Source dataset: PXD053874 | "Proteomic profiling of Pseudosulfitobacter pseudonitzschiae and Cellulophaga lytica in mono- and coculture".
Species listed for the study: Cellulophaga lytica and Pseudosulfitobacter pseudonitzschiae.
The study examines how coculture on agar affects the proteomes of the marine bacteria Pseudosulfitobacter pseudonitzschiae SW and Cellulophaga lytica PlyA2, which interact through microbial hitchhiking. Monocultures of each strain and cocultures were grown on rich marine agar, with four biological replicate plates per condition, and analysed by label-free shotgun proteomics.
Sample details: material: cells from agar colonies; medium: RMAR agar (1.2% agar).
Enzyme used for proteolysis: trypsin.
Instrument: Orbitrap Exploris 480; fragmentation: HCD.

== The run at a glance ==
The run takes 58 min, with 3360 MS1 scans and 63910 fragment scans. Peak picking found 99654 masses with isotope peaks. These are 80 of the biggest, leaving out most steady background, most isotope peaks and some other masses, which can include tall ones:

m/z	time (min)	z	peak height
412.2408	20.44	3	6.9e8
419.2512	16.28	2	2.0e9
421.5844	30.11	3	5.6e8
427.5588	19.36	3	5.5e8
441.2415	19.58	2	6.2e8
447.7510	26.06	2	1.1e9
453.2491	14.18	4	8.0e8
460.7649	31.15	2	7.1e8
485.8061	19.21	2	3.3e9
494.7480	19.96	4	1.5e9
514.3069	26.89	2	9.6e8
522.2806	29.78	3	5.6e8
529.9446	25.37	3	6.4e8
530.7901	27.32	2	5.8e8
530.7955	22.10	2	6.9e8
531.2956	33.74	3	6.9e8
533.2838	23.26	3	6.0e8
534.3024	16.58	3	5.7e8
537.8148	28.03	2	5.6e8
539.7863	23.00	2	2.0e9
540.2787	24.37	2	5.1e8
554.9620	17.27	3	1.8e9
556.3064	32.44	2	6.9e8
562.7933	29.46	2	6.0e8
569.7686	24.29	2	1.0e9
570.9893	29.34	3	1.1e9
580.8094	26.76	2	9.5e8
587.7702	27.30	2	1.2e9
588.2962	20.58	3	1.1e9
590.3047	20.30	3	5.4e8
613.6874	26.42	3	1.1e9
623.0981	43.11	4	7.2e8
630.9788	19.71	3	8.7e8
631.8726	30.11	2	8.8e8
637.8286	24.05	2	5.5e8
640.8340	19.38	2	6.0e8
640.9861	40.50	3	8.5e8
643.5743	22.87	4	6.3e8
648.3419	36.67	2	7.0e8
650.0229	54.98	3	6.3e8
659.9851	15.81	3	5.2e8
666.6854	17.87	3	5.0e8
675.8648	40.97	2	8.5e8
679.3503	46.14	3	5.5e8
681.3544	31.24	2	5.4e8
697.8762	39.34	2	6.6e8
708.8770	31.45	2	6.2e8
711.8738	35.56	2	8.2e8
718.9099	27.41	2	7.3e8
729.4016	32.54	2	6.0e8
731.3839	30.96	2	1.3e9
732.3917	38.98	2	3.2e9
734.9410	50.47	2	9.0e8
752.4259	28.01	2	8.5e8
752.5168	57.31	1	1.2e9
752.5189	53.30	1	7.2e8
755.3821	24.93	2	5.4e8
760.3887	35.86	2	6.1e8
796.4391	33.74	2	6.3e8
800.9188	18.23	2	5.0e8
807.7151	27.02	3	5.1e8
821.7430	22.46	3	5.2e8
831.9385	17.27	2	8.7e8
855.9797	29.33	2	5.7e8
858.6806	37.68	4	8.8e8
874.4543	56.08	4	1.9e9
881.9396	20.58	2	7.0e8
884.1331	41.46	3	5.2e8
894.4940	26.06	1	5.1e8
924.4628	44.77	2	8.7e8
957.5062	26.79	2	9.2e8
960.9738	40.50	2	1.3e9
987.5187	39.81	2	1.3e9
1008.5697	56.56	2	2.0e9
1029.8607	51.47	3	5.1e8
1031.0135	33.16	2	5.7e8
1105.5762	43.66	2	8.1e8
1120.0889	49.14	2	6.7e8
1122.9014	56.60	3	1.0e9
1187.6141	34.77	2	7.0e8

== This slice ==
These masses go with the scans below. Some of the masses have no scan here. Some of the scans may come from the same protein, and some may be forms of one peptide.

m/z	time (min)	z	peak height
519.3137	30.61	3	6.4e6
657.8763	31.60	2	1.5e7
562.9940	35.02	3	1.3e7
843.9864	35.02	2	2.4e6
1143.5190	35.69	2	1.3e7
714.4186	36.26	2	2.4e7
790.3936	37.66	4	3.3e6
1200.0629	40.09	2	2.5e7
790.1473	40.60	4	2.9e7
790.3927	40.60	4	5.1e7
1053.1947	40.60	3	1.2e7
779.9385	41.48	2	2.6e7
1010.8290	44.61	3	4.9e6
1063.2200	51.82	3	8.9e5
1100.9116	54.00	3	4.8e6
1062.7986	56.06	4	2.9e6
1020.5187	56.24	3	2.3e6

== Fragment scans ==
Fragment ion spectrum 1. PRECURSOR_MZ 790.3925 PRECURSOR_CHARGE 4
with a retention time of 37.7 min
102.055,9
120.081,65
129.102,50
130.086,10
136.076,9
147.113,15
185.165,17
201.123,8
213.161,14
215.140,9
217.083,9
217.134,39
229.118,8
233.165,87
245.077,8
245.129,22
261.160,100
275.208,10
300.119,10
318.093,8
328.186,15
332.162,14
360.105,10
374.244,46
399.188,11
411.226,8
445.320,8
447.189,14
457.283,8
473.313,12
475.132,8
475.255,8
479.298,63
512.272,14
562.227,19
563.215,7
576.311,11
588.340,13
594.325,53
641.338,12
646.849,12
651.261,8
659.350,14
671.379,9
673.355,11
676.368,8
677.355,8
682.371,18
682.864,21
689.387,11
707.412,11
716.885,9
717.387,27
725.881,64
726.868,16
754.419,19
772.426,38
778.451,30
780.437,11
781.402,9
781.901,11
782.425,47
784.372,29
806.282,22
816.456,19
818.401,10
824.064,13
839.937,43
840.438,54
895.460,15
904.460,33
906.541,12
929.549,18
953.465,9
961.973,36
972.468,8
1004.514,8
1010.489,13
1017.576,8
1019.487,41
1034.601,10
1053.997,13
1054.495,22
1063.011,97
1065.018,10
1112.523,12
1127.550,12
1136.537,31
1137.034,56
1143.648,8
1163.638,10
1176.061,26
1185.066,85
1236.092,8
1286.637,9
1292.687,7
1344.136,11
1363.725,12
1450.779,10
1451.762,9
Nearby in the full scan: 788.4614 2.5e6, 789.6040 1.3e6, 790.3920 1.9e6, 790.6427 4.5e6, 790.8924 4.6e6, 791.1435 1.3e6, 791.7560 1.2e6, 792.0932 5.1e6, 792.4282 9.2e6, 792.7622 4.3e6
ID: IFLVDTTPFSDDEDLSAEEQKALN(deam)GFKK (99%)
Source protein: Peptide deformylase (def, F0RFG8)
Labelled peaks:
* 102.055 = imm. E
* 120.081 = imm. F
* 129.102 = y1-H2O
* 130.086 = y1-NH3
* 147.113 = y1
* 185.165 = int. LV-CO
* 201.123 = int. LS
* 213.161 = int. LV
* 217.083 = int. DT
* 217.134 = int. PF-CO
* 229.118 = int. DL
* 233.165 = a2
* 245.077 = int. DE
* 245.129 = int. PF
* 261.160 = b2
* 275.208 = y2
* 318.093 = int. SDD
* 328.186 = int. LVD
* 332.162 = int. PFS
* 360.105 = int. DDE
* 374.244 = b3
* 445.320 = a4
* 447.189 = int. PFSD
* 473.313 = b4
* 475.132 = int. DDED
* 475.255 = int. FLVD
* 479.298 = y4
* 588.340 = b5
* 594.325 = y5
* 646.849 = y11 2+
* 671.379 = b6-H2O
* 673.355 = y12-H2O 2+
* 682.371 = y12 2+
* 689.387 = b6
* 707.412 = y6
* 725.881 = y13 2+
* 772.426 = b7-H2O
* 778.451 = y7
* 782.425 = y14 2+
* 824.064 = y22 3+
* 839.937 = y15 2+
* 840.438 = y15 2+ isotope
* 895.460 = y16-H2O 2+
* 904.460 = y16 2+
* 906.541 = y8
* 953.465 = y17-NH3 2+
* 961.973 = y17 2+
* 1010.489 = y18-H2O 2+
* 1017.576 = y9-NH3
* 1019.487 = y18 2+
* 1034.601 = y9
* 1053.997 = y19-H2O 2+
* 1054.495 = y19-NH3 2+
* 1063.011 = y19 2+
* 1136.537 = y20 2+
* 1137.034 = y20 2+ isotope
* 1163.638 = y10
* 1176.061 = y21-H2O 2+
* 1185.066 = y21 2+
* 1292.687 = y11
* 1363.725 = y12

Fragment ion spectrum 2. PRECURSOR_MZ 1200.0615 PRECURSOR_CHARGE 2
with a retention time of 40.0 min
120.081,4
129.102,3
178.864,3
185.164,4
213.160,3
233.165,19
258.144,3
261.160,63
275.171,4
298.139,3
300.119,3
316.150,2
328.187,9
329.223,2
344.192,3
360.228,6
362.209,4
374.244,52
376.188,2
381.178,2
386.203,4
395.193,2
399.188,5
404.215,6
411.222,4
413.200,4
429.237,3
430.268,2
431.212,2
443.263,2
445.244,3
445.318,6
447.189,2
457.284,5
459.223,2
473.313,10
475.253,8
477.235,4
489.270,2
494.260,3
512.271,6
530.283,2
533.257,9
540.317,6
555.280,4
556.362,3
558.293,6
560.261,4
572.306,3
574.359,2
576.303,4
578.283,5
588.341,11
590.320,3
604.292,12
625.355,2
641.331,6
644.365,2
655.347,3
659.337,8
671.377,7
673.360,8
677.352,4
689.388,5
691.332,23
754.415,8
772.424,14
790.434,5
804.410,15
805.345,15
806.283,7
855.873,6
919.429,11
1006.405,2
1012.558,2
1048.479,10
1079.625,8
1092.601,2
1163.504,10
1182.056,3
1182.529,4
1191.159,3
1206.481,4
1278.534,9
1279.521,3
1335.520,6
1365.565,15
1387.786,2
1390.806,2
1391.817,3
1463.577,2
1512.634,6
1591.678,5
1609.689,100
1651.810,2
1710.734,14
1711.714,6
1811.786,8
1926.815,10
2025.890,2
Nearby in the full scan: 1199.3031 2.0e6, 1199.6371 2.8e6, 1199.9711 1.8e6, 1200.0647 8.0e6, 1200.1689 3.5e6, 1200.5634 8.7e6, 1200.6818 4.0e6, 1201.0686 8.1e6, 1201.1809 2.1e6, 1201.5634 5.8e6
Compared with scan 1, this peptide measures about 759.43 Da lighter. Shared peaks include that scan's b2, b3, b4, b5 and b6. Shifted by that mass, divided by the ion's charge: that scan's y9 to 275.171 (y2 here), y10 to 404.215 (y3 here), y11 to 533.257 (y4 here), y12 to 604.292 (y5 here), y21 2+ to 805.345 (y14 2+ here).
ID: IFLVDTTPFSDDEDLSAEEQK (99%)
Source protein: Peptide deformylase (def, F0RFG8)
Labelled peaks:
* 120.081 = imm. F
* 129.102 = y1-H2O
* 185.164 = int. LV-CO
* 213.160 = int. LV
* 233.165 = a2
* 258.144 = y2-NH3
* 261.160 = b2
* 275.171 = y2
* 298.139 = int. VDT-H2O
* 316.150 = int. VDT
* 328.187 = int. LVD
* 360.228 = int. FLV
* 374.244 = b3
* 386.203 = y3-H2O
* 404.215 = y3
* 429.237 = int. LVDT
* 445.318 = a4
* 447.189 = int. PFSD
* 473.313 = b4
* 475.253 = int. FLVD
* 533.257 = y4
* 588.341 = b5
* 604.292 = y5
* 671.377 = b6-H2O
* 689.388 = b6
* 691.332 = y6
* 772.424 = b7-H2O
* 790.434 = b7
* 804.410 = y7
* 805.345 = y14 2+
* 855.873 = y15 2+
* 919.429 = y8
* 1048.479 = y9
* 1163.504 = y10
* 1278.534 = y11
* 1365.565 = y12
* 1512.634 = y13
* 1591.678 = y14-H2O
* 1609.689 = y14
* 1710.734 = y15
* 1811.786 = y16
* 1926.815 = y17
* 2025.890 = y18

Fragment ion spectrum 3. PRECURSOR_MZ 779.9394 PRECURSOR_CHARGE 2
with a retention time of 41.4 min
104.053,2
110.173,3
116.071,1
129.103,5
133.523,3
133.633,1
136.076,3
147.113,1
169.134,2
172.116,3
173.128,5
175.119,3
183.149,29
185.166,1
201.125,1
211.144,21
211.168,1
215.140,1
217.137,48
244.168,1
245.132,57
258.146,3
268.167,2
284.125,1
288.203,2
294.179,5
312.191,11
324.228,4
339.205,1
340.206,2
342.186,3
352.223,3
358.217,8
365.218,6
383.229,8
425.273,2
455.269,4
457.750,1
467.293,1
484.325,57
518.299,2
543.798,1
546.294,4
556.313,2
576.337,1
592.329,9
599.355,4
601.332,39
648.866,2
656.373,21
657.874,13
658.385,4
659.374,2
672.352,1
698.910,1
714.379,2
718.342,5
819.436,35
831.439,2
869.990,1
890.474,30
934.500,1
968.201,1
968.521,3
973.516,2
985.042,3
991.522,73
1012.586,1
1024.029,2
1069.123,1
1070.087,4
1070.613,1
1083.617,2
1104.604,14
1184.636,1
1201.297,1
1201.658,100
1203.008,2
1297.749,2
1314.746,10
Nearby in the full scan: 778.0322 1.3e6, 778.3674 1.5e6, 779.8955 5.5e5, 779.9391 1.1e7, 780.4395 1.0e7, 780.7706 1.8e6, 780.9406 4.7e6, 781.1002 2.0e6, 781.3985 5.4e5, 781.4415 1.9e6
ID: MILPITAYGDPVLR (99%)
Source protein: Peptide deformylase (def, F0RFG8)
Labelled peaks:
* 104.053 = imm. M
* 136.076 = imm. Y
* 175.119 = y1
* 183.149 = int. LP-CO
* 211.144 = int. LP
* 215.140 = int. IT
* 217.137 = a2
* 245.132 = b2
* 288.203 = y2
* 294.179 = int. PIT-H2O
* 312.191 = int. PIT
* 324.228 = int. ILP
* 340.206 = b3-H2O
* 358.217 = b3
* 383.229 = int. PITA
* 425.273 = int. LPIT
* 455.269 = b4
* 467.293 = y4-NH3
* 484.325 = y4
* 543.798 = y10-H2O 2+
* 546.294 = int. PITAY
* 592.329 = y11-H2O 2+
* 599.355 = y5
* 601.332 = y11 2+
* 648.866 = y12-H2O 2+
* 656.373 = y6
* 657.874 = y12 2+
* 819.436 = y7
* 890.474 = y8
* 973.516 = y9-H2O
* 991.522 = y9
* 1104.604 = y10
* 1184.636 = y11-NH3
* 1201.658 = y11
* 1314.746 = y12

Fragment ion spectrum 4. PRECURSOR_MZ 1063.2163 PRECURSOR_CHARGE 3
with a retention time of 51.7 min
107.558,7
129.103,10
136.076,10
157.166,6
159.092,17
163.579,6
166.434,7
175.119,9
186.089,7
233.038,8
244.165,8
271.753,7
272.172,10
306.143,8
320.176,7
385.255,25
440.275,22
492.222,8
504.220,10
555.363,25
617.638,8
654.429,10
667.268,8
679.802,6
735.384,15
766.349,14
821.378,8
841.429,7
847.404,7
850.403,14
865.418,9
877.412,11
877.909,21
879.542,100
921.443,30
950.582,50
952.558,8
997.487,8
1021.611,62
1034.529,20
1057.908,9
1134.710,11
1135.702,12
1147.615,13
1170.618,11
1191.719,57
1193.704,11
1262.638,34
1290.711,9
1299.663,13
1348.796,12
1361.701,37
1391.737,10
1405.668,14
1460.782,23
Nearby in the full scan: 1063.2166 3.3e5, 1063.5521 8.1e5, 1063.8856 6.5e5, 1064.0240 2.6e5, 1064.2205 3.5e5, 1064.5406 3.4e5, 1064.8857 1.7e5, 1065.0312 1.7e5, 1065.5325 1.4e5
ID: KELLENMWETMYNASGVGLAAPQVGLPLR (90%)
Source protein: Peptide deformylase (def, F0RFG8)
Labelled peaks:
* 136.076 = imm. Y
* 159.092 = imm. W
* 175.119 = y1
* 186.089 = int. NA
* 385.255 = y3
* 440.275 = y8 2+
* 555.363 = y5
* 654.429 = y6
* 841.429 = b7-NH3
* 877.412 = b14 2+
* 877.909 = b14 2+ isotope
* 879.542 = y8
* 950.582 = y9
* 1021.611 = y10
* 1134.710 = y11
* 1191.719 = y12
* 1405.668 = b11

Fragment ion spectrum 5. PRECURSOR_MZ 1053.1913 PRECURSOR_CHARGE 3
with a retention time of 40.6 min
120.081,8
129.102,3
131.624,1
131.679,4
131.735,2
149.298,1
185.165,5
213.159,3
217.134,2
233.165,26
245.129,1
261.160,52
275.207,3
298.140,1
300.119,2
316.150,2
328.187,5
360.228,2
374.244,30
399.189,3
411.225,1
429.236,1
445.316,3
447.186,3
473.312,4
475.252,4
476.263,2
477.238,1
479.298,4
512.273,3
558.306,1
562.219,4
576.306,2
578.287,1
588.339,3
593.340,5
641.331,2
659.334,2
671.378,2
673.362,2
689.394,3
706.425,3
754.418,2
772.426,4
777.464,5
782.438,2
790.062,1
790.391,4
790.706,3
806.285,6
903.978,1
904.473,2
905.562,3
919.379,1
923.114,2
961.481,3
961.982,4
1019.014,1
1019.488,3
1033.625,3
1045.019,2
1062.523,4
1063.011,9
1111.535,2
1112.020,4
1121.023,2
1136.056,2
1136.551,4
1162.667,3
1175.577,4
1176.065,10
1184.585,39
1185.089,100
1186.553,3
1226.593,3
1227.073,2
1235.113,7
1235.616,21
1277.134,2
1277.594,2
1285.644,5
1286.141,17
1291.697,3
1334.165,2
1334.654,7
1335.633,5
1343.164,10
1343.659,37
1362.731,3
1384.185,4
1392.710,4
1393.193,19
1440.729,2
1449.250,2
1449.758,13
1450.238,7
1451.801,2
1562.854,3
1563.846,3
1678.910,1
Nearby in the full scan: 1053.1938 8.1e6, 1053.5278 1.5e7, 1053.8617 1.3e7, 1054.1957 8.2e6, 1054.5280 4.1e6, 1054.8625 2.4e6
Against scan 1, the neutral mass is about 0.99 Da lighter. Shared peaks include scan 1's b2, b3, b4, b5, b6, y2 and y4. Shifted by that mass: scan 1's y5 to 593.340, y6 to 706.425, y7 to 777.464, y8 to 905.562, y9 to 1033.625.
ID: IFLVDTTPFSDDEDLSAEEQKALNGFKK (99%)
Source protein: Peptide deformylase (def, F0RFG8)
Labelled peaks:
* 120.081 = imm. F
* 129.102 = y1-H2O
* 185.165 = int. LV-CO
* 213.159 = int. LV
* 217.134 = int. PF-CO
* 233.165 = a2
* 245.129 = int. PF
* 261.160 = b2
* 275.207 = y2
* 298.140 = int. VDT-H2O
* 316.150 = int. VDT
* 328.187 = int. LVD
* 360.228 = int. FLV
* 374.244 = b3
* 429.236 = int. LVDT
* 445.316 = a4
* 447.186 = int. PFSD
* 473.312 = b4
* 475.252 = int. FLVD
* 479.298 = y4
* 562.219 = int. PFSDD
* 576.306 = y5-NH3
* 588.339 = b5
* 593.340 = y5
* 671.378 = b6-H2O
* 673.362 = y12-NH3 2+
* 689.394 = b6
* 706.425 = y6
* 772.426 = b7-H2O
* 777.464 = y7
* 903.978 = y16 2+
* 904.473 = y16 2+ isotope
* 905.562 = y8
* 961.481 = y17 2+
* 961.982 = y17 2+ isotope
* 1033.625 = y9
* 1062.523 = y19 2+
* 1136.056 = y20 2+
* 1136.551 = y20 2+ isotope
* 1162.667 = y10
* 1175.577 = y21-H2O 2+
* 1176.065 = y21-NH3 2+
* 1184.585 = y21 2+
* 1185.089 = y21 2+ isotope
* 1226.593 = b22 2+
* 1235.113 = y22 2+
* 1291.697 = y11
* 1362.731 = y12
* 1449.758 = y13
* 1562.854 = y14
* 1563.846 = y14 isotope

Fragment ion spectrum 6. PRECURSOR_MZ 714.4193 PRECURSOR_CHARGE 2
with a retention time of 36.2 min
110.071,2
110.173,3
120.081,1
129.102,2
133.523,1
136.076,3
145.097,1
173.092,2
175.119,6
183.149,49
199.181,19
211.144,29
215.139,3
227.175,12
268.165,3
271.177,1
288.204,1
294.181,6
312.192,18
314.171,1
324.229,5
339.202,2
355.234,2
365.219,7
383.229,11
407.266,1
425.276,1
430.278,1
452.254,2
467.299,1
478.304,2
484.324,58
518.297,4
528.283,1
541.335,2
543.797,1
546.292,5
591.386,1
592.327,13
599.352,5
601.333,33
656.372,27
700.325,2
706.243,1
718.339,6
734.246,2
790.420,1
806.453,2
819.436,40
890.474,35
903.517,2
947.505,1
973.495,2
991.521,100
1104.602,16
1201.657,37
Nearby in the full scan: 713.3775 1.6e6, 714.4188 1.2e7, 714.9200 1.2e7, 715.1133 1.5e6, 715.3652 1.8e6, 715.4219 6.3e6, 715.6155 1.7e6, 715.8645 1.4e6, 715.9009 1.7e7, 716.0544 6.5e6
Against scan 3, the neutral mass is about 131.04 Da lighter. Shared peaks include scan 3's y5, y6, y7, y8, y9, y10, y11 and y11 2+. Shifted by that mass: that scan's b3 to 227.175 (b2 here), b4 to 324.229 (b3 here).
ID: ILPITAYGDPVLR (99%)
Source protein: Peptide deformylase (def, F0RFG8)
Labelled peaks:
* 136.076 = imm. Y
* 145.097 = int. TA-CO
* 173.092 = int. TA
* 175.119 = y1
* 183.149 = int. LP-CO
* 199.181 = a2
* 211.144 = int. LP
* 215.139 = int. IT
* 227.175 = b2
* 271.177 = y2-NH3
* 288.204 = y2
* 294.181 = int. PIT-H2O
* 312.192 = int. PIT
* 324.229 = b3
* 383.229 = int. PITA
* 425.276 = int. LPIT
* 467.299 = y4-NH3
* 484.324 = y4
* 543.797 = y10-H2O 2+
* 546.292 = int. PITAY
* 591.386 = b6-H2O
* 592.327 = y11-H2O 2+
* 599.352 = y5
* 601.333 = y11 2+
* 656.372 = y6
* 819.436 = y7
* 890.474 = y8
* 991.521 = y9
* 1104.602 = y10
* 1201.657 = y11

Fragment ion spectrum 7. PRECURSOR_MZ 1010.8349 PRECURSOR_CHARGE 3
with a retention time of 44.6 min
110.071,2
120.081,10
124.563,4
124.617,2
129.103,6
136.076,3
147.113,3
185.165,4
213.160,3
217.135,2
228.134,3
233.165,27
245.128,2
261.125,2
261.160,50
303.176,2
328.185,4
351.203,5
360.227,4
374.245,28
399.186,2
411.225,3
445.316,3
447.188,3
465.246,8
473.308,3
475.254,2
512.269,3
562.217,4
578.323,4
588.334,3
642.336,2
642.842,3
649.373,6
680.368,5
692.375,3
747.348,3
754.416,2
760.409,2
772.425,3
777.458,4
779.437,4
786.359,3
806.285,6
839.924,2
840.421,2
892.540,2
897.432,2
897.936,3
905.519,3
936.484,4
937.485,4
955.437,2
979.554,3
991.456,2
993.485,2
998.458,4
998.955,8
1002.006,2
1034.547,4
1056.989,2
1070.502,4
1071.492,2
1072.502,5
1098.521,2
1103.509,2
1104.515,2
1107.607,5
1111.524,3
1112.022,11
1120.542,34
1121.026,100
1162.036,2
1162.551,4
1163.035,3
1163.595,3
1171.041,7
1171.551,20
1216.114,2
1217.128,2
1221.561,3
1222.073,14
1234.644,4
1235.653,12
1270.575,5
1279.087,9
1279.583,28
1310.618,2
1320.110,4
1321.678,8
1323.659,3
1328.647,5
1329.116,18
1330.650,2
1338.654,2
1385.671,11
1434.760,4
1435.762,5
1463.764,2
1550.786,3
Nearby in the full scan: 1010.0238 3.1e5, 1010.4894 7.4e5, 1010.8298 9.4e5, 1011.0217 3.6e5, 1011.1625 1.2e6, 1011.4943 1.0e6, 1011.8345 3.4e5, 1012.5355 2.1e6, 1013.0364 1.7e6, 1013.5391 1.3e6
ID: IFLVDTTPFSDDEDLSAEEQKALNGFK picked at isotope +1 (90%)
Source protein: Peptide deformylase (def, F0RFG8)
Labelled peaks:
* 120.081 = imm. F
* 129.103 = y1-H2O
* 147.113 = y1
* 185.165 = int. LV-CO
* 213.160 = int. LV
* 217.135 = int. PF-CO
* 228.134 = int. LN
* 233.165 = a2
* 245.128 = int. PF
* 261.160 = b2
* 328.185 = int. LVD
* 351.203 = y3
* 360.227 = int. FLV
* 374.245 = b3
* 445.316 = a4
* 447.188 = int. PFSD
* 465.246 = y4
* 473.308 = b4
* 475.254 = int. FLVD
* 562.217 = int. PFSDD
* 578.323 = y5
* 588.334 = b5
* 649.373 = y6
* 772.425 = b7-H2O
* 777.458 = y7
* 839.924 = y15 2+
* 840.421 = y15 2+ isotope
* 897.432 = y16 2+
* 897.936 = y16 2+ isotope
* 905.519 = y8
* 998.458 = y18 2+
* 998.955 = y18 2+ isotope
* 1034.547 = b9
* 1111.524 = y20-H2O 2+
* 1112.022 = y20-NH3 2+
* 1120.542 = y20 2+
* 1162.036 = y21-H2O 2+
* 1162.551 = y21-NH3 2+
* 1163.595 = y10
* 1171.041 = y21 2+
* 1171.551 = y21 2+ isotope
* 1221.561 = y22 2+
* 1222.073 = y22 2+ isotope
* 1234.644 = y11
* 1235.653 = y11 isotope
* 1270.575 = y23-NH3 2+
* 1279.087 = y23 2+
* 1279.583 = y23 2+ isotope
* 1320.110 = y24-NH3 2+
* 1321.678 = y12
* 1434.760 = y13
* 1435.762 = y13 isotope

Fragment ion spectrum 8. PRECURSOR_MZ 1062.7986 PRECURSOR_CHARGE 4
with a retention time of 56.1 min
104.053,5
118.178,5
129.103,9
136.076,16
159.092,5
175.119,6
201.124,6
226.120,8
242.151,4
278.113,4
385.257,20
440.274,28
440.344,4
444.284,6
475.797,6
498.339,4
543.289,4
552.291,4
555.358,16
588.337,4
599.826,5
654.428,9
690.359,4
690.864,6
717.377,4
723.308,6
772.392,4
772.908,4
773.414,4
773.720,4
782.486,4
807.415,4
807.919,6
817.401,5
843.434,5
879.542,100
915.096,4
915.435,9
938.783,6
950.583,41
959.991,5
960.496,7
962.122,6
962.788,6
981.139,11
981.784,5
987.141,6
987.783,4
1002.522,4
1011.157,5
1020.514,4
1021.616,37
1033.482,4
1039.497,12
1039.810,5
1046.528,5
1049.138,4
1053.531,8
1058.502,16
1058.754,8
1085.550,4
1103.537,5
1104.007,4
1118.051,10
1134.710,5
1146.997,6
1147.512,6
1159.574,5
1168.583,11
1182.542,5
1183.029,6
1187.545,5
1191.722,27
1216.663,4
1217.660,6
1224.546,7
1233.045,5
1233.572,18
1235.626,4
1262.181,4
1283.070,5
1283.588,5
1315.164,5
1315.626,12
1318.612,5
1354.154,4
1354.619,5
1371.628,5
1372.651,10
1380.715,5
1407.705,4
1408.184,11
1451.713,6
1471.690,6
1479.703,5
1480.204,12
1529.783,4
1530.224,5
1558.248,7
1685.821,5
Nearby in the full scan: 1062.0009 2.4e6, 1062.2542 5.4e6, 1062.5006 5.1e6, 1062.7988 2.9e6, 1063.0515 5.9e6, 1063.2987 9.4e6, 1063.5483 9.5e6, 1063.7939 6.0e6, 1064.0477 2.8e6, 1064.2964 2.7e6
Relative to scan 4, this peptide measures about 1060.54 Da heavier. Recurring here: that scan's y5, y6, y8, y8 2+, y9, y10, y11 and y12.
ID: DINQDHPKLKELLENMWETMYNASGVGLAAPQVGLPLR (90%)
Source protein: Peptide deformylase (def, F0RFG8)
Labelled peaks:
* 104.053 = imm. M
* 136.076 = imm. Y
* 159.092 = imm. W
* 175.119 = y1
* 201.124 = a2
* 226.120 = int. PQ
* 242.151 = int. GLA
* 278.113 = int. YN
* 385.257 = y3
* 440.274 = y8 2+
* 475.797 = y9 2+
* 498.339 = y4
* 555.358 = y5
* 654.428 = y6
* 723.308 = b6
* 782.486 = y7
* 879.542 = y8
* 915.096 = b22 3+
* 915.435 = b22 3+ isotope
* 938.783 = b23 3+
* 950.583 = y9
* 959.991 = b16 2+
* 960.496 = b16 2+ isotope
* 1021.616 = y10
* 1134.710 = y11
* 1159.574 = b19-NH3 2+
* 1191.722 = y12
* 1233.572 = b20 2+
* 1479.703 = b25 2+
* 1480.204 = b25 2+ isotope

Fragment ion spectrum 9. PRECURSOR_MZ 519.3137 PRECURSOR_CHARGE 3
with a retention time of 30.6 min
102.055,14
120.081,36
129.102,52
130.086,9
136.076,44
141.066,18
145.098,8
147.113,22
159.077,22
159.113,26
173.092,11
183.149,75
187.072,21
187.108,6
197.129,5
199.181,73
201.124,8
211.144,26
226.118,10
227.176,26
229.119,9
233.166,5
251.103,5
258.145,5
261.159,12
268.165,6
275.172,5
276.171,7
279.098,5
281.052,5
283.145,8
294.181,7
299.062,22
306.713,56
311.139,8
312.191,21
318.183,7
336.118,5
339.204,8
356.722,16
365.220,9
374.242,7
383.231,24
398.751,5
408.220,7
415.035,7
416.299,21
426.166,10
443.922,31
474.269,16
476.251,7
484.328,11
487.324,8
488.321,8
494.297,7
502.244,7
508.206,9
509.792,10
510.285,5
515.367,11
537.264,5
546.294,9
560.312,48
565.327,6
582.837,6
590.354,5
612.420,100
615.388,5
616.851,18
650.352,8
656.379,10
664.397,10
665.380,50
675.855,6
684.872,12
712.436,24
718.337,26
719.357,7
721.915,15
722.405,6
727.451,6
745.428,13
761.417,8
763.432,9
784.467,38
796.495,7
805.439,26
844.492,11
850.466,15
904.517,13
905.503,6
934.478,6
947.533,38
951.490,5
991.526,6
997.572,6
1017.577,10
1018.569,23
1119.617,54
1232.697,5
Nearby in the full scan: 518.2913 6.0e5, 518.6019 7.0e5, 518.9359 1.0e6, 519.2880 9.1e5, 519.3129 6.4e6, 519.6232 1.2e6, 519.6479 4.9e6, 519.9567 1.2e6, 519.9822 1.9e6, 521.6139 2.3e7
Compared with scan 6, this peptide measures about 128.10 Da heavier. Recurring here: scan 6's b2. Moved by the same mass: that scan's y2 to 416.299 (y3 here), y4 to 612.420 (y5 here), y5 to 727.451 (y6 here), y6 to 784.467 (y7 here), y7 to 947.533 (y8 here).
ID: ILPITAYGDPVLRK (99%)
Source protein: Peptide deformylase (def, F0RFG8)
Labelled peaks:
* 129.102 = y1-H2O
* 130.086 = y1-NH3
* 136.076 = imm. Y
* 145.098 = int. TA-CO
* 147.113 = y1
* 173.092 = int. TA
* 183.149 = int. LP-CO
* 197.129 = int. PV
* 199.181 = a2
* 211.144 = int. LP
* 227.176 = b2
* 294.181 = int. PIT-H2O
* 306.713 = y5 2+
* 312.191 = int. PIT
* 336.118 = int. YGD
* 383.231 = int. PITA
* 416.299 = y3
* 443.922 = y12 3+
* 474.269 = y8 2+
* 509.792 = y9 2+
* 515.367 = y4
* 546.294 = int. PITAY
* 560.312 = y10 2+
* 612.420 = y5
* 616.851 = y11 2+
* 656.379 = y12-H2O 2+
* 665.380 = y12 2+
* 727.451 = y6
* 784.467 = y7
* 947.533 = y8
* 1018.569 = y9
* 1119.617 = y10
* 1232.697 = y11

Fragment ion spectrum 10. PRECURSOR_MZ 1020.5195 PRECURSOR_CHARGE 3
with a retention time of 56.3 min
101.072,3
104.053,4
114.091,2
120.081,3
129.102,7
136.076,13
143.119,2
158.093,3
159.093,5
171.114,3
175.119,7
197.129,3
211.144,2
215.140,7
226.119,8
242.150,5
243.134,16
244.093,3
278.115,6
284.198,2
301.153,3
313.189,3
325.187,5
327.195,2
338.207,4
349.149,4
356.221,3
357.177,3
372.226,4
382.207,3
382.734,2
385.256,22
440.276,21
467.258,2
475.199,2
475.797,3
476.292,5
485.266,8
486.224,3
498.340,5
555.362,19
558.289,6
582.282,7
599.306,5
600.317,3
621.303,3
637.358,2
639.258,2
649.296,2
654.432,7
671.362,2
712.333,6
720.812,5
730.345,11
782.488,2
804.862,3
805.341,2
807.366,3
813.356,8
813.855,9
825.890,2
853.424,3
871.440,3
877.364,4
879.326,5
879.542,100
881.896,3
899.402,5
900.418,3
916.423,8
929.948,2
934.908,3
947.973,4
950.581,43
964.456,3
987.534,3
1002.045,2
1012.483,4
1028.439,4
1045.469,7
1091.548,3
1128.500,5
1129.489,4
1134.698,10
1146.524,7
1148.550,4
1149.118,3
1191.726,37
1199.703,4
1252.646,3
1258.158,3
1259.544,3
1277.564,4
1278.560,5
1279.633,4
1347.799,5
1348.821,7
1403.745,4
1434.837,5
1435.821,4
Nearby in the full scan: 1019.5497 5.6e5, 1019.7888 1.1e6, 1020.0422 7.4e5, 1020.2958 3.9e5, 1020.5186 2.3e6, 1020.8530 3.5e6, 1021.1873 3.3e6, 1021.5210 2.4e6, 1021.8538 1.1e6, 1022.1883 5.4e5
Against scan 4, the neutral mass is about 128.09 Da lighter. Shared peaks include that scan's y3, y5, y6, y8, y8 2+, y9, y11 and y12. Moved by the same mass: scan 4's b11 to 1277.564 (b10 here).
ID: ELLENMWETMYNASGVGLAAPQVGLPLR (99%)
Source protein: Peptide deformylase (def, F0RFG8)
Labelled peaks:
* 101.072 = imm. Q
* 104.053 = imm. M
* 136.076 = imm. Y
* 143.119 = int. GL-CO
* 158.093 = y1-NH3
* 159.093 = imm. W
* 171.114 = int. GL
* 175.119 = y1
* 211.144 = int. LP
* 215.140 = a2
* 226.119 = int. PQ
* 242.150 = int. GLA
* 243.134 = b2
* 244.093 = int. EN
* 278.115 = int. YN
* 301.153 = int. SGVG
* 313.189 = int. GLAA
* 325.187 = int. PQV
* 338.207 = b3-H2O
* 349.149 = int. YNA
* 356.221 = b3
* 357.177 = int. LEN
* 382.207 = int. PQVG
* 385.256 = y3
* 440.276 = y8 2+
* 467.258 = b4-H2O
* 475.797 = y9 2+
* 485.266 = b4
* 498.340 = y4
* 555.362 = y5
* 582.282 = b5-NH3
* 599.306 = b5
* 654.432 = y6
* 712.333 = b6-H2O
* 730.345 = b6
* 782.488 = y7
* 879.542 = y8
* 899.402 = b7-NH3
* 916.423 = b7
* 950.581 = y9
* 1028.439 = b8-NH3
* 1045.469 = b8
* 1128.500 = b9-H2O
* 1129.489 = b9-NH3
* 1134.698 = y11
* 1146.524 = b9
* 1191.726 = y12
* 1259.544 = b10-H2O
* 1277.564 = b10
* 1278.560 = b10 isotope
* 1279.633 = y24-NH3 2+
* 1347.799 = y14
* 1434.837 = y15

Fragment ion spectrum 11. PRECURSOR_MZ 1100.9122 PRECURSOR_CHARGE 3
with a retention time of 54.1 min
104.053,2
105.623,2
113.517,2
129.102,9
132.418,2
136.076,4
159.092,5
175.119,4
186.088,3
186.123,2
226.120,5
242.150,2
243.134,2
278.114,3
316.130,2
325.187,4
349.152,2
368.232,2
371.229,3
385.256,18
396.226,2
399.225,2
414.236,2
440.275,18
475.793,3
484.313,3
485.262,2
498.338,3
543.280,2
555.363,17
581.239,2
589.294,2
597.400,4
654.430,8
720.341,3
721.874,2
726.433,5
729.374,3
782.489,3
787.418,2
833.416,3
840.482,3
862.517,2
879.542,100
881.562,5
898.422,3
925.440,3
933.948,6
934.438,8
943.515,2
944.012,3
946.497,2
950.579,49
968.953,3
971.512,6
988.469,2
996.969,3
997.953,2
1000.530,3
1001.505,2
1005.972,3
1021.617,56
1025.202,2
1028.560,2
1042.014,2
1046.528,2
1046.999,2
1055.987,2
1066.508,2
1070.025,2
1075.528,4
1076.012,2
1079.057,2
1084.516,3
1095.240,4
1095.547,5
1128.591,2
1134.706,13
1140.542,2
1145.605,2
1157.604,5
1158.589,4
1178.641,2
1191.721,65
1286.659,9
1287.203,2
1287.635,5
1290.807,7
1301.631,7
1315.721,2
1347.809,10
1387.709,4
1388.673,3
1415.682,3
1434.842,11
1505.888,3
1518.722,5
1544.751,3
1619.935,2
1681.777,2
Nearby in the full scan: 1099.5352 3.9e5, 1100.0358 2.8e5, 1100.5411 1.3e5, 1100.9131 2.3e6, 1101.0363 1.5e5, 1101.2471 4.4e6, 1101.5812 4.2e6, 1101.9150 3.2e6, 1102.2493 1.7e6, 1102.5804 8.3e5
Relative to scan 4, the neutral mass is about 113.09 Da heavier. Shared peaks include that scan's y5, y6, y8, y8 2+, y9, y10, y11 and y12. Shifted by that mass, divided by the ion's charge: that scan's b14 2+ to 933.948 (b15 2+ here).
ID: LKELLENMWETMYNASGVGLAAPQVGLPLR (99%)
Source protein: Peptide deformylase (def, F0RFG8)
Labelled peaks:
* 104.053 = imm. M
* 136.076 = imm. Y
* 159.092 = imm. W
* 175.119 = y1
* 186.088 = int. NA
* 226.120 = int. PQ
* 242.150 = int. GLA
* 243.134 = int. EL
* 278.114 = int. YN
* 316.130 = int. WE
* 325.187 = int. PQV
* 349.152 = int. YNA
* 368.232 = y3-NH3
* 371.229 = b3
* 385.256 = y3
* 396.226 = int. APQV
* 440.275 = y8 2+
* 475.793 = y9 2+
* 484.313 = b4
* 485.262 = int. ELLE
* 498.338 = y4
* 555.363 = y5
* 597.400 = b5
* 654.430 = y6
* 726.433 = b6
* 782.489 = y7
* 840.482 = b7
* 862.517 = y8-NH3
* 879.542 = y8
* 898.422 = b14 2+
* 925.440 = b15-NH3 2+
* 933.948 = b15 2+
* 950.579 = y9
* 968.953 = b16-NH3 2+
* 971.512 = b8
* 996.969 = b17-H2O 2+
* 1005.972 = b17 2+
* 1021.617 = y10
* 1046.999 = b18-NH3 2+
* 1095.240 = precursor-NH3 3+
* 1134.706 = y11
* 1140.542 = b20 2+
* 1157.604 = b9
* 1191.721 = y12
* 1286.659 = b10
* 1290.807 = y13
* 1347.809 = y14
* 1387.709 = b11
* 1434.842 = y15
* 1505.888 = y16
* 1518.722 = b12
* 1619.935 = y17
* 1681.777 = b13

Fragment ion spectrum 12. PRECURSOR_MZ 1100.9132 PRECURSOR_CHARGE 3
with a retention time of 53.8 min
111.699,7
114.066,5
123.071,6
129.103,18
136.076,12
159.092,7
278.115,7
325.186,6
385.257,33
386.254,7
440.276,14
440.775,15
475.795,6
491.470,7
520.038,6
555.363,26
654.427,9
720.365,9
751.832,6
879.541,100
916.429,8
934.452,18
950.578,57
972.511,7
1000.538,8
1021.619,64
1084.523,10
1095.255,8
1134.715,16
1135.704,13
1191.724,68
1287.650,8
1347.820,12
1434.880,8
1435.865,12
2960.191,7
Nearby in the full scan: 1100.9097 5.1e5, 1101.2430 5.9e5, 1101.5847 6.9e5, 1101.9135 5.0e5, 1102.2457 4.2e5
The same precursor as scan 11 and at about the same time. Recurring here: scan 11's y8, y8 2+, y9, y9 2+, y10, y11, y12 and y14.
ID: LKELLENMWETMYNASGVGLAAPQVGLPLR (90%)
Source protein: Peptide deformylase (def, F0RFG8)
Labelled peaks:
* 136.076 = imm. Y
* 159.092 = imm. W
* 278.115 = int. YN
* 325.186 = int. PQV
* 385.257 = y3
* 440.276 = y8 2+
* 440.775 = y8 2+ isotope
* 475.795 = y9 2+
* 555.363 = y5
* 654.427 = y6
* 879.541 = y8
* 950.578 = y9
* 1021.619 = y10
* 1134.715 = y11
* 1191.724 = y12
* 1347.820 = y14

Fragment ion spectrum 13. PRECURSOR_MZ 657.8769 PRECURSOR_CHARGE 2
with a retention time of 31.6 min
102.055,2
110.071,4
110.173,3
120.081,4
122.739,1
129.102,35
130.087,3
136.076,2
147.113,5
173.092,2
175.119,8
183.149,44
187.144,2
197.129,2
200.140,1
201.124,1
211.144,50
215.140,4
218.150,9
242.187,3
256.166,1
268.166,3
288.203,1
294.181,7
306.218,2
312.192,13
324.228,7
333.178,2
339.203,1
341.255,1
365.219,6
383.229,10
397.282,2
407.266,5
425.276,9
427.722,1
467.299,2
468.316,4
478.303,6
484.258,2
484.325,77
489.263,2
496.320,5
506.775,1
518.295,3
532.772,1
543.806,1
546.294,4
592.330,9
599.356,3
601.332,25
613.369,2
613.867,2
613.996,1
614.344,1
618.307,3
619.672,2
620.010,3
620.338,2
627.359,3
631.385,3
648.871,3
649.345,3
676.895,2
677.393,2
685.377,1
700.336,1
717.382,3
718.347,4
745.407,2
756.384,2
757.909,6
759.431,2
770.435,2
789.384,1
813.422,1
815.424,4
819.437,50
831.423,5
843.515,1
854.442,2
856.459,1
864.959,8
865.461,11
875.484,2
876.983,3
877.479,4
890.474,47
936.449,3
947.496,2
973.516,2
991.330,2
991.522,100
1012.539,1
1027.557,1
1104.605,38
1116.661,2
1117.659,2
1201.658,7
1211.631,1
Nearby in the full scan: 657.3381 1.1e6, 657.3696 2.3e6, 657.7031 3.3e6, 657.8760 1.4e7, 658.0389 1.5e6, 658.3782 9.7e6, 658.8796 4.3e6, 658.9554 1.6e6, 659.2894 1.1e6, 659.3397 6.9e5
Relative to scan 6, the neutral mass is about 113.08 Da lighter. Shared peaks include scan 6's y4, y5, y7, y8, y9, y10, y11 and y11 2+. Shifted by that mass: that scan's b3 to 211.144 (b2 here).
ID: LPITAYGDPVLR (99%)
Source protein: Peptide deformylase (def, F0RFG8)
Labelled peaks:
* 136.076 = imm. Y
* 173.092 = int. TA
* 175.119 = y1
* 183.149 = a2
* 187.144 = int. IT-CO
* 197.129 = int. PV
* 211.144 = b2
* 215.140 = int. IT
* 288.203 = y2
* 294.181 = int. PIT-H2O
* 306.218 = b3-H2O
* 312.192 = int. PIT
* 324.228 = b3
* 383.229 = int. PITA
* 397.282 = a4
* 407.266 = b4-H2O
* 425.276 = b4
* 467.299 = y4-NH3
* 478.303 = b5-H2O
* 484.325 = y4
* 543.806 = y10-H2O 2+
* 546.294 = int. PITAY
* 592.330 = y11-H2O 2+
* 599.356 = y5
* 601.332 = y11 2+
* 648.871 = precursor-H2O 2+
* 813.422 = b8-H2O
* 819.437 = y7
* 831.423 = b8
* 890.474 = y8
* 973.516 = y9-H2O
* 991.522 = y9
* 1104.605 = y10
* 1201.658 = y11

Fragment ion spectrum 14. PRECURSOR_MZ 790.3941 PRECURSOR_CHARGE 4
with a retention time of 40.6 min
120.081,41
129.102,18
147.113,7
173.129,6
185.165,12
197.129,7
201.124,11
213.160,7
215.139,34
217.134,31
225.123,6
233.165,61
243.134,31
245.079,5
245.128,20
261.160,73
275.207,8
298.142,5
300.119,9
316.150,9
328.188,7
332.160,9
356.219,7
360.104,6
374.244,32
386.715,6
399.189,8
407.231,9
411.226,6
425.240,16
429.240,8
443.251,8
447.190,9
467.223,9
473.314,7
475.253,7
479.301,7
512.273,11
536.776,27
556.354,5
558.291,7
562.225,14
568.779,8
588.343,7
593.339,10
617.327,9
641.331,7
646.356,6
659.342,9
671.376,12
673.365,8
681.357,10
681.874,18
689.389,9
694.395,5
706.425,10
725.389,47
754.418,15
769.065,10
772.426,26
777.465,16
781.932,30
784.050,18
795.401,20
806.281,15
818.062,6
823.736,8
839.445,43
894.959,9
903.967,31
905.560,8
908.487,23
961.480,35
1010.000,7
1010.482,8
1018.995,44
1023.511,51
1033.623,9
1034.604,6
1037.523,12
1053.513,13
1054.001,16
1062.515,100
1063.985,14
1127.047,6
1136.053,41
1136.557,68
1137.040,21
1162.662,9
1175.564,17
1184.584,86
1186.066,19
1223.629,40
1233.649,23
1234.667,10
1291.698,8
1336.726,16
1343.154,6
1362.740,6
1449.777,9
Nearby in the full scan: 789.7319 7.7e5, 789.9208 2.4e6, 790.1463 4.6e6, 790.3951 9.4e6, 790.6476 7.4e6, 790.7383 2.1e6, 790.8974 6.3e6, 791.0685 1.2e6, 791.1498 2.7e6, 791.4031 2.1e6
ID: IFLVDTTPFSDDEDLSAEEQKALNGFKK picked at isotope +1 (99%)
Source protein: Peptide deformylase (def, F0RFG8)
Labelled peaks:
* 120.081 = imm. F
* 129.102 = y1-H2O
* 147.113 = y1
* 173.129 = int. LS-CO
* 185.165 = int. LV-CO
* 201.124 = int. LS
* 213.160 = int. LV
* 217.134 = int. PF-CO
* 233.165 = a2
* 245.079 = int. DE
* 245.128 = int. PF
* 261.160 = b2
* 275.207 = y2
* 298.142 = int. VDT-H2O
* 316.150 = int. VDT
* 328.188 = int. LVD
* 332.160 = int. PFS
* 360.104 = int. DDE
* 374.244 = b3
* 447.190 = int. PFSD
* 473.314 = b4
* 475.253 = int. FLVD
* 479.301 = y4
* 588.343 = b5
* 593.339 = y5
* 641.331 = y17 3+
* 646.356 = y11 2+
* 671.376 = b6-H2O
* 673.365 = y12-NH3 2+
* 681.874 = y12 2+
* 689.389 = b6
* 706.425 = y6
* 725.389 = y13 2+
* 772.426 = b7-H2O
* 777.465 = y7
* 781.932 = y14 2+
* 823.736 = y22 3+
* 839.445 = y15 2+
* 894.959 = y16-H2O 2+
* 903.967 = y16 2+
* 905.560 = y8
* 961.480 = y17 2+
* 1010.000 = y18-H2O 2+
* 1010.482 = y18-NH3 2+
* 1018.995 = y18 2+
* 1033.623 = y9
* 1053.513 = y19-H2O 2+
* 1054.001 = y19-NH3 2+
* 1062.515 = y19 2+
* 1127.047 = y20-H2O 2+
* 1136.053 = y20 2+
* 1136.557 = y20 2+ isotope
* 1162.662 = y10
* 1175.564 = y21-H2O 2+
* 1184.584 = y21 2+
* 1291.698 = y11
* 1362.740 = y12
* 1449.777 = y13

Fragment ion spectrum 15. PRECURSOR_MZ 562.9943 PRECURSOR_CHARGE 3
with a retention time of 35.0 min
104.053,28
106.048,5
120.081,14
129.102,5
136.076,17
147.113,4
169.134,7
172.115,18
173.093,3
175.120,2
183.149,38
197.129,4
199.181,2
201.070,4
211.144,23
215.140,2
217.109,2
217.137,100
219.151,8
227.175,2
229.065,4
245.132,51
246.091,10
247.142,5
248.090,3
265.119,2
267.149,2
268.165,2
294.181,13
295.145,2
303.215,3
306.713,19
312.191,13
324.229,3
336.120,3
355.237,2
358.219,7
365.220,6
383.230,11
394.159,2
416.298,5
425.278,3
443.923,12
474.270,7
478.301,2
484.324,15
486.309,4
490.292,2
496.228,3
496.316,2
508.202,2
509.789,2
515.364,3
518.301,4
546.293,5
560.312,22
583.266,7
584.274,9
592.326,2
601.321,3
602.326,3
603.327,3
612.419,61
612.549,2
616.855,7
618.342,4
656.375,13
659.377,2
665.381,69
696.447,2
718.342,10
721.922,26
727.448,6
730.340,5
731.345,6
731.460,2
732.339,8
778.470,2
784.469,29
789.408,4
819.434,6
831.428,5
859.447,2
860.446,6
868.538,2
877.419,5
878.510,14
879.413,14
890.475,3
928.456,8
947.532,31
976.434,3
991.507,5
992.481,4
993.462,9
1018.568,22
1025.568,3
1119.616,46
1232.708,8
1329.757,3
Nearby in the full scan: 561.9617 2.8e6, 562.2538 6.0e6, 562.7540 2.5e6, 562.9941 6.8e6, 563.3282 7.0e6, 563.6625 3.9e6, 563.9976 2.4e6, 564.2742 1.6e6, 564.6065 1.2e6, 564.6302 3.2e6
Relative to scan 3, this peptide measures about 128.10 Da heavier. The peaks in common include that scan's b2 and b3. Shifted by that mass: that scan's y1 to 303.215 (y2 here), y2 to 416.298 (y3 here), y4 to 612.419 (y5 here), y5 to 727.448 (y6 here), y6 to 784.469 (y7 here).
ID: MILPITAYGDPVLRK (99%)
Source protein: Peptide deformylase (def, F0RFG8)
Labelled peaks:
* 104.053 = imm. M
* 129.102 = y1-H2O
* 136.076 = imm. Y
* 147.113 = y1
* 169.134 = int. PV-CO
* 173.093 = int. TA
* 183.149 = int. LP-CO
* 197.129 = int. PV
* 199.181 = int. IL-CO
* 211.144 = int. LP
* 215.140 = int. IT
* 217.137 = a2
* 227.175 = int. IL
* 245.132 = b2
* 294.181 = int. PIT-H2O
* 303.215 = y2
* 306.713 = y5 2+
* 312.191 = int. PIT
* 324.229 = int. ILP
* 336.120 = int. YGD
* 358.219 = b3
* 383.230 = int. PITA
* 416.298 = y3
* 425.278 = int. LPIT
* 443.923 = y12 3+
* 474.270 = y8 2+
* 509.789 = y9 2+
* 515.364 = y4
* 546.293 = int. PITAY
* 560.312 = y10 2+
* 612.419 = y5
* 616.855 = y11 2+
* 656.375 = y12-H2O 2+
* 665.381 = y12 2+
* 721.922 = y13 2+
* 727.448 = y6
* 778.470 = y14 2+
* 784.469 = y7
* 947.532 = y8
* 1018.568 = y9
* 1119.616 = y10
* 1232.708 = y11
* 1329.757 = y12

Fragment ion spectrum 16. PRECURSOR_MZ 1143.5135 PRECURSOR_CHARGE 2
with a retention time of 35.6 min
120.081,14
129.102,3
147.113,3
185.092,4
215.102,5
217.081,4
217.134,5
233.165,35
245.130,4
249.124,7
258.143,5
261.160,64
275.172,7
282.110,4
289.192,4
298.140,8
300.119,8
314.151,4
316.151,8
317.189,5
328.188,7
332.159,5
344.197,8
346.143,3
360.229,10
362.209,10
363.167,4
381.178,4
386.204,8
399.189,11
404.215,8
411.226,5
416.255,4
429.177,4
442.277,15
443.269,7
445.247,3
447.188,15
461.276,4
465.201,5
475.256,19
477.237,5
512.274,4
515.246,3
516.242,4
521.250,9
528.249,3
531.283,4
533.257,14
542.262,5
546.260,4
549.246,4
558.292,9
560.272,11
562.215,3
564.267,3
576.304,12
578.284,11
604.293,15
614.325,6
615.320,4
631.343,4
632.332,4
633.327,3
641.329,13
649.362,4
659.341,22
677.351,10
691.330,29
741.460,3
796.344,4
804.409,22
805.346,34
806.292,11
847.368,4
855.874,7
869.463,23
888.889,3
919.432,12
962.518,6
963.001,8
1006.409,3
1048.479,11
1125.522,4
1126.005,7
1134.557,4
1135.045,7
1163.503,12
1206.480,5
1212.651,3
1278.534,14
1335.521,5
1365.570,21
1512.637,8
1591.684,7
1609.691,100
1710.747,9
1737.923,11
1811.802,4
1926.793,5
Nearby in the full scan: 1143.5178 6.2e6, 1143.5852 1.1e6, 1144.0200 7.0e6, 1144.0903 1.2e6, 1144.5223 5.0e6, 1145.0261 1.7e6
Relative to scan 2, this peptide measures about 113.10 Da lighter. The peaks in common include that scan's y12, y13, y14, y14 2+, y15, y15 2+, y16 and y17. Shifted by that mass: that scan's b5 to 475.256 (b4 here), b6 to 576.304 (b5 here), b7 to 677.351 (b6 here).
ID: FLVDTTPFSDDEDLSAEEQK (90%)
Source protein: Peptide deformylase (def, F0RFG8)
Labelled peaks:
* 120.081 = imm. F
* 129.102 = y1-H2O
* 147.113 = y1
* 215.102 = int. VD
* 217.081 = int. DT
* 217.134 = int. PF-CO
* 233.165 = a2
* 245.130 = int. PF
* 258.143 = y2-NH3
* 261.160 = b2
* 275.172 = y2
* 298.140 = int. VDT-H2O
* 314.151 = int. PFS-H2O
* 316.151 = int. VDT
* 328.188 = int. LVD
* 332.159 = int. PFS
* 360.229 = b3
* 386.204 = y3-H2O
* 404.215 = y3
* 447.188 = int. PFSD
* 475.256 = b4
* 515.246 = y4-H2O
* 533.257 = y4
* 558.292 = b5-H2O
* 562.215 = int. PFSDD
* 576.304 = b5
* 604.293 = y5
* 659.341 = b6-H2O
* 677.351 = b6
* 691.330 = y6
* 796.344 = y14-H2O 2+
* 804.409 = y7
* 805.346 = y14 2+
* 847.368 = y15-NH3 2+
* 855.874 = y15 2+
* 919.432 = y8
* 1048.479 = y9
* 1163.503 = y10
* 1278.534 = y11
* 1365.570 = y12
* 1512.637 = y13
* 1591.684 = y14-H2O
* 1609.691 = y14
* 1710.747 = y15
* 1811.802 = y16
* 1926.793 = y17

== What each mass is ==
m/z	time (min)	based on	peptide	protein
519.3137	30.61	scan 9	ILPITAYGDPVLRK	def
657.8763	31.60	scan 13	LPITAYGDPVLR	def
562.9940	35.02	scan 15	MILPITAYGDPVLRK	def
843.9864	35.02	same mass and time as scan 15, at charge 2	MILPITAYGDPVLRK	def
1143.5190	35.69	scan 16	FLVDTTPFSDDEDLSAEEQK	def
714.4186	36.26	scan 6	ILPITAYGDPVLR	def
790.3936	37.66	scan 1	IFLVDTTPFSDDEDLSAEEQKALN(deam)GFKK	def
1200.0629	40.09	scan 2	IFLVDTTPFSDDEDLSAEEQK	def
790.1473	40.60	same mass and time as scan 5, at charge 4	IFLVDTTPFSDDEDLSAEEQKALNGFKK	def
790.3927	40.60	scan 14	IFLVDTTPFSDDEDLSAEEQKALNGFKK picked at isotope +1	def
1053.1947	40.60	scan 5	IFLVDTTPFSDDEDLSAEEQKALNGFKK	def
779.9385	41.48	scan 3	MILPITAYGDPVLR	def
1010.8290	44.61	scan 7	IFLVDTTPFSDDEDLSAEEQKALNGFK picked at isotope +1	def
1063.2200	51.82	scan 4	KELLENMWETMYNASGVGLAAPQVGLPLR	def
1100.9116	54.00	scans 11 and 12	LKELLENMWETMYNASGVGLAAPQVGLPLR	def
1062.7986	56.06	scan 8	DINQDHPKLKELLENMWETMYNASGVGLAAPQVGLPLR	def
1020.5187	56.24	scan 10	ELLENMWETMYNASGVGLAAPQVGLPLR	def

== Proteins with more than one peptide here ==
- Scans 1, 2, 3, 4, 5, 6, 7, 8, 9, 10, 11, 12, 13, 14, 15 and 16: 13 peptides of Peptide deformylase (def, F0RFG8). These scans cover residues 1-15 and 19-84 of its 196 residues.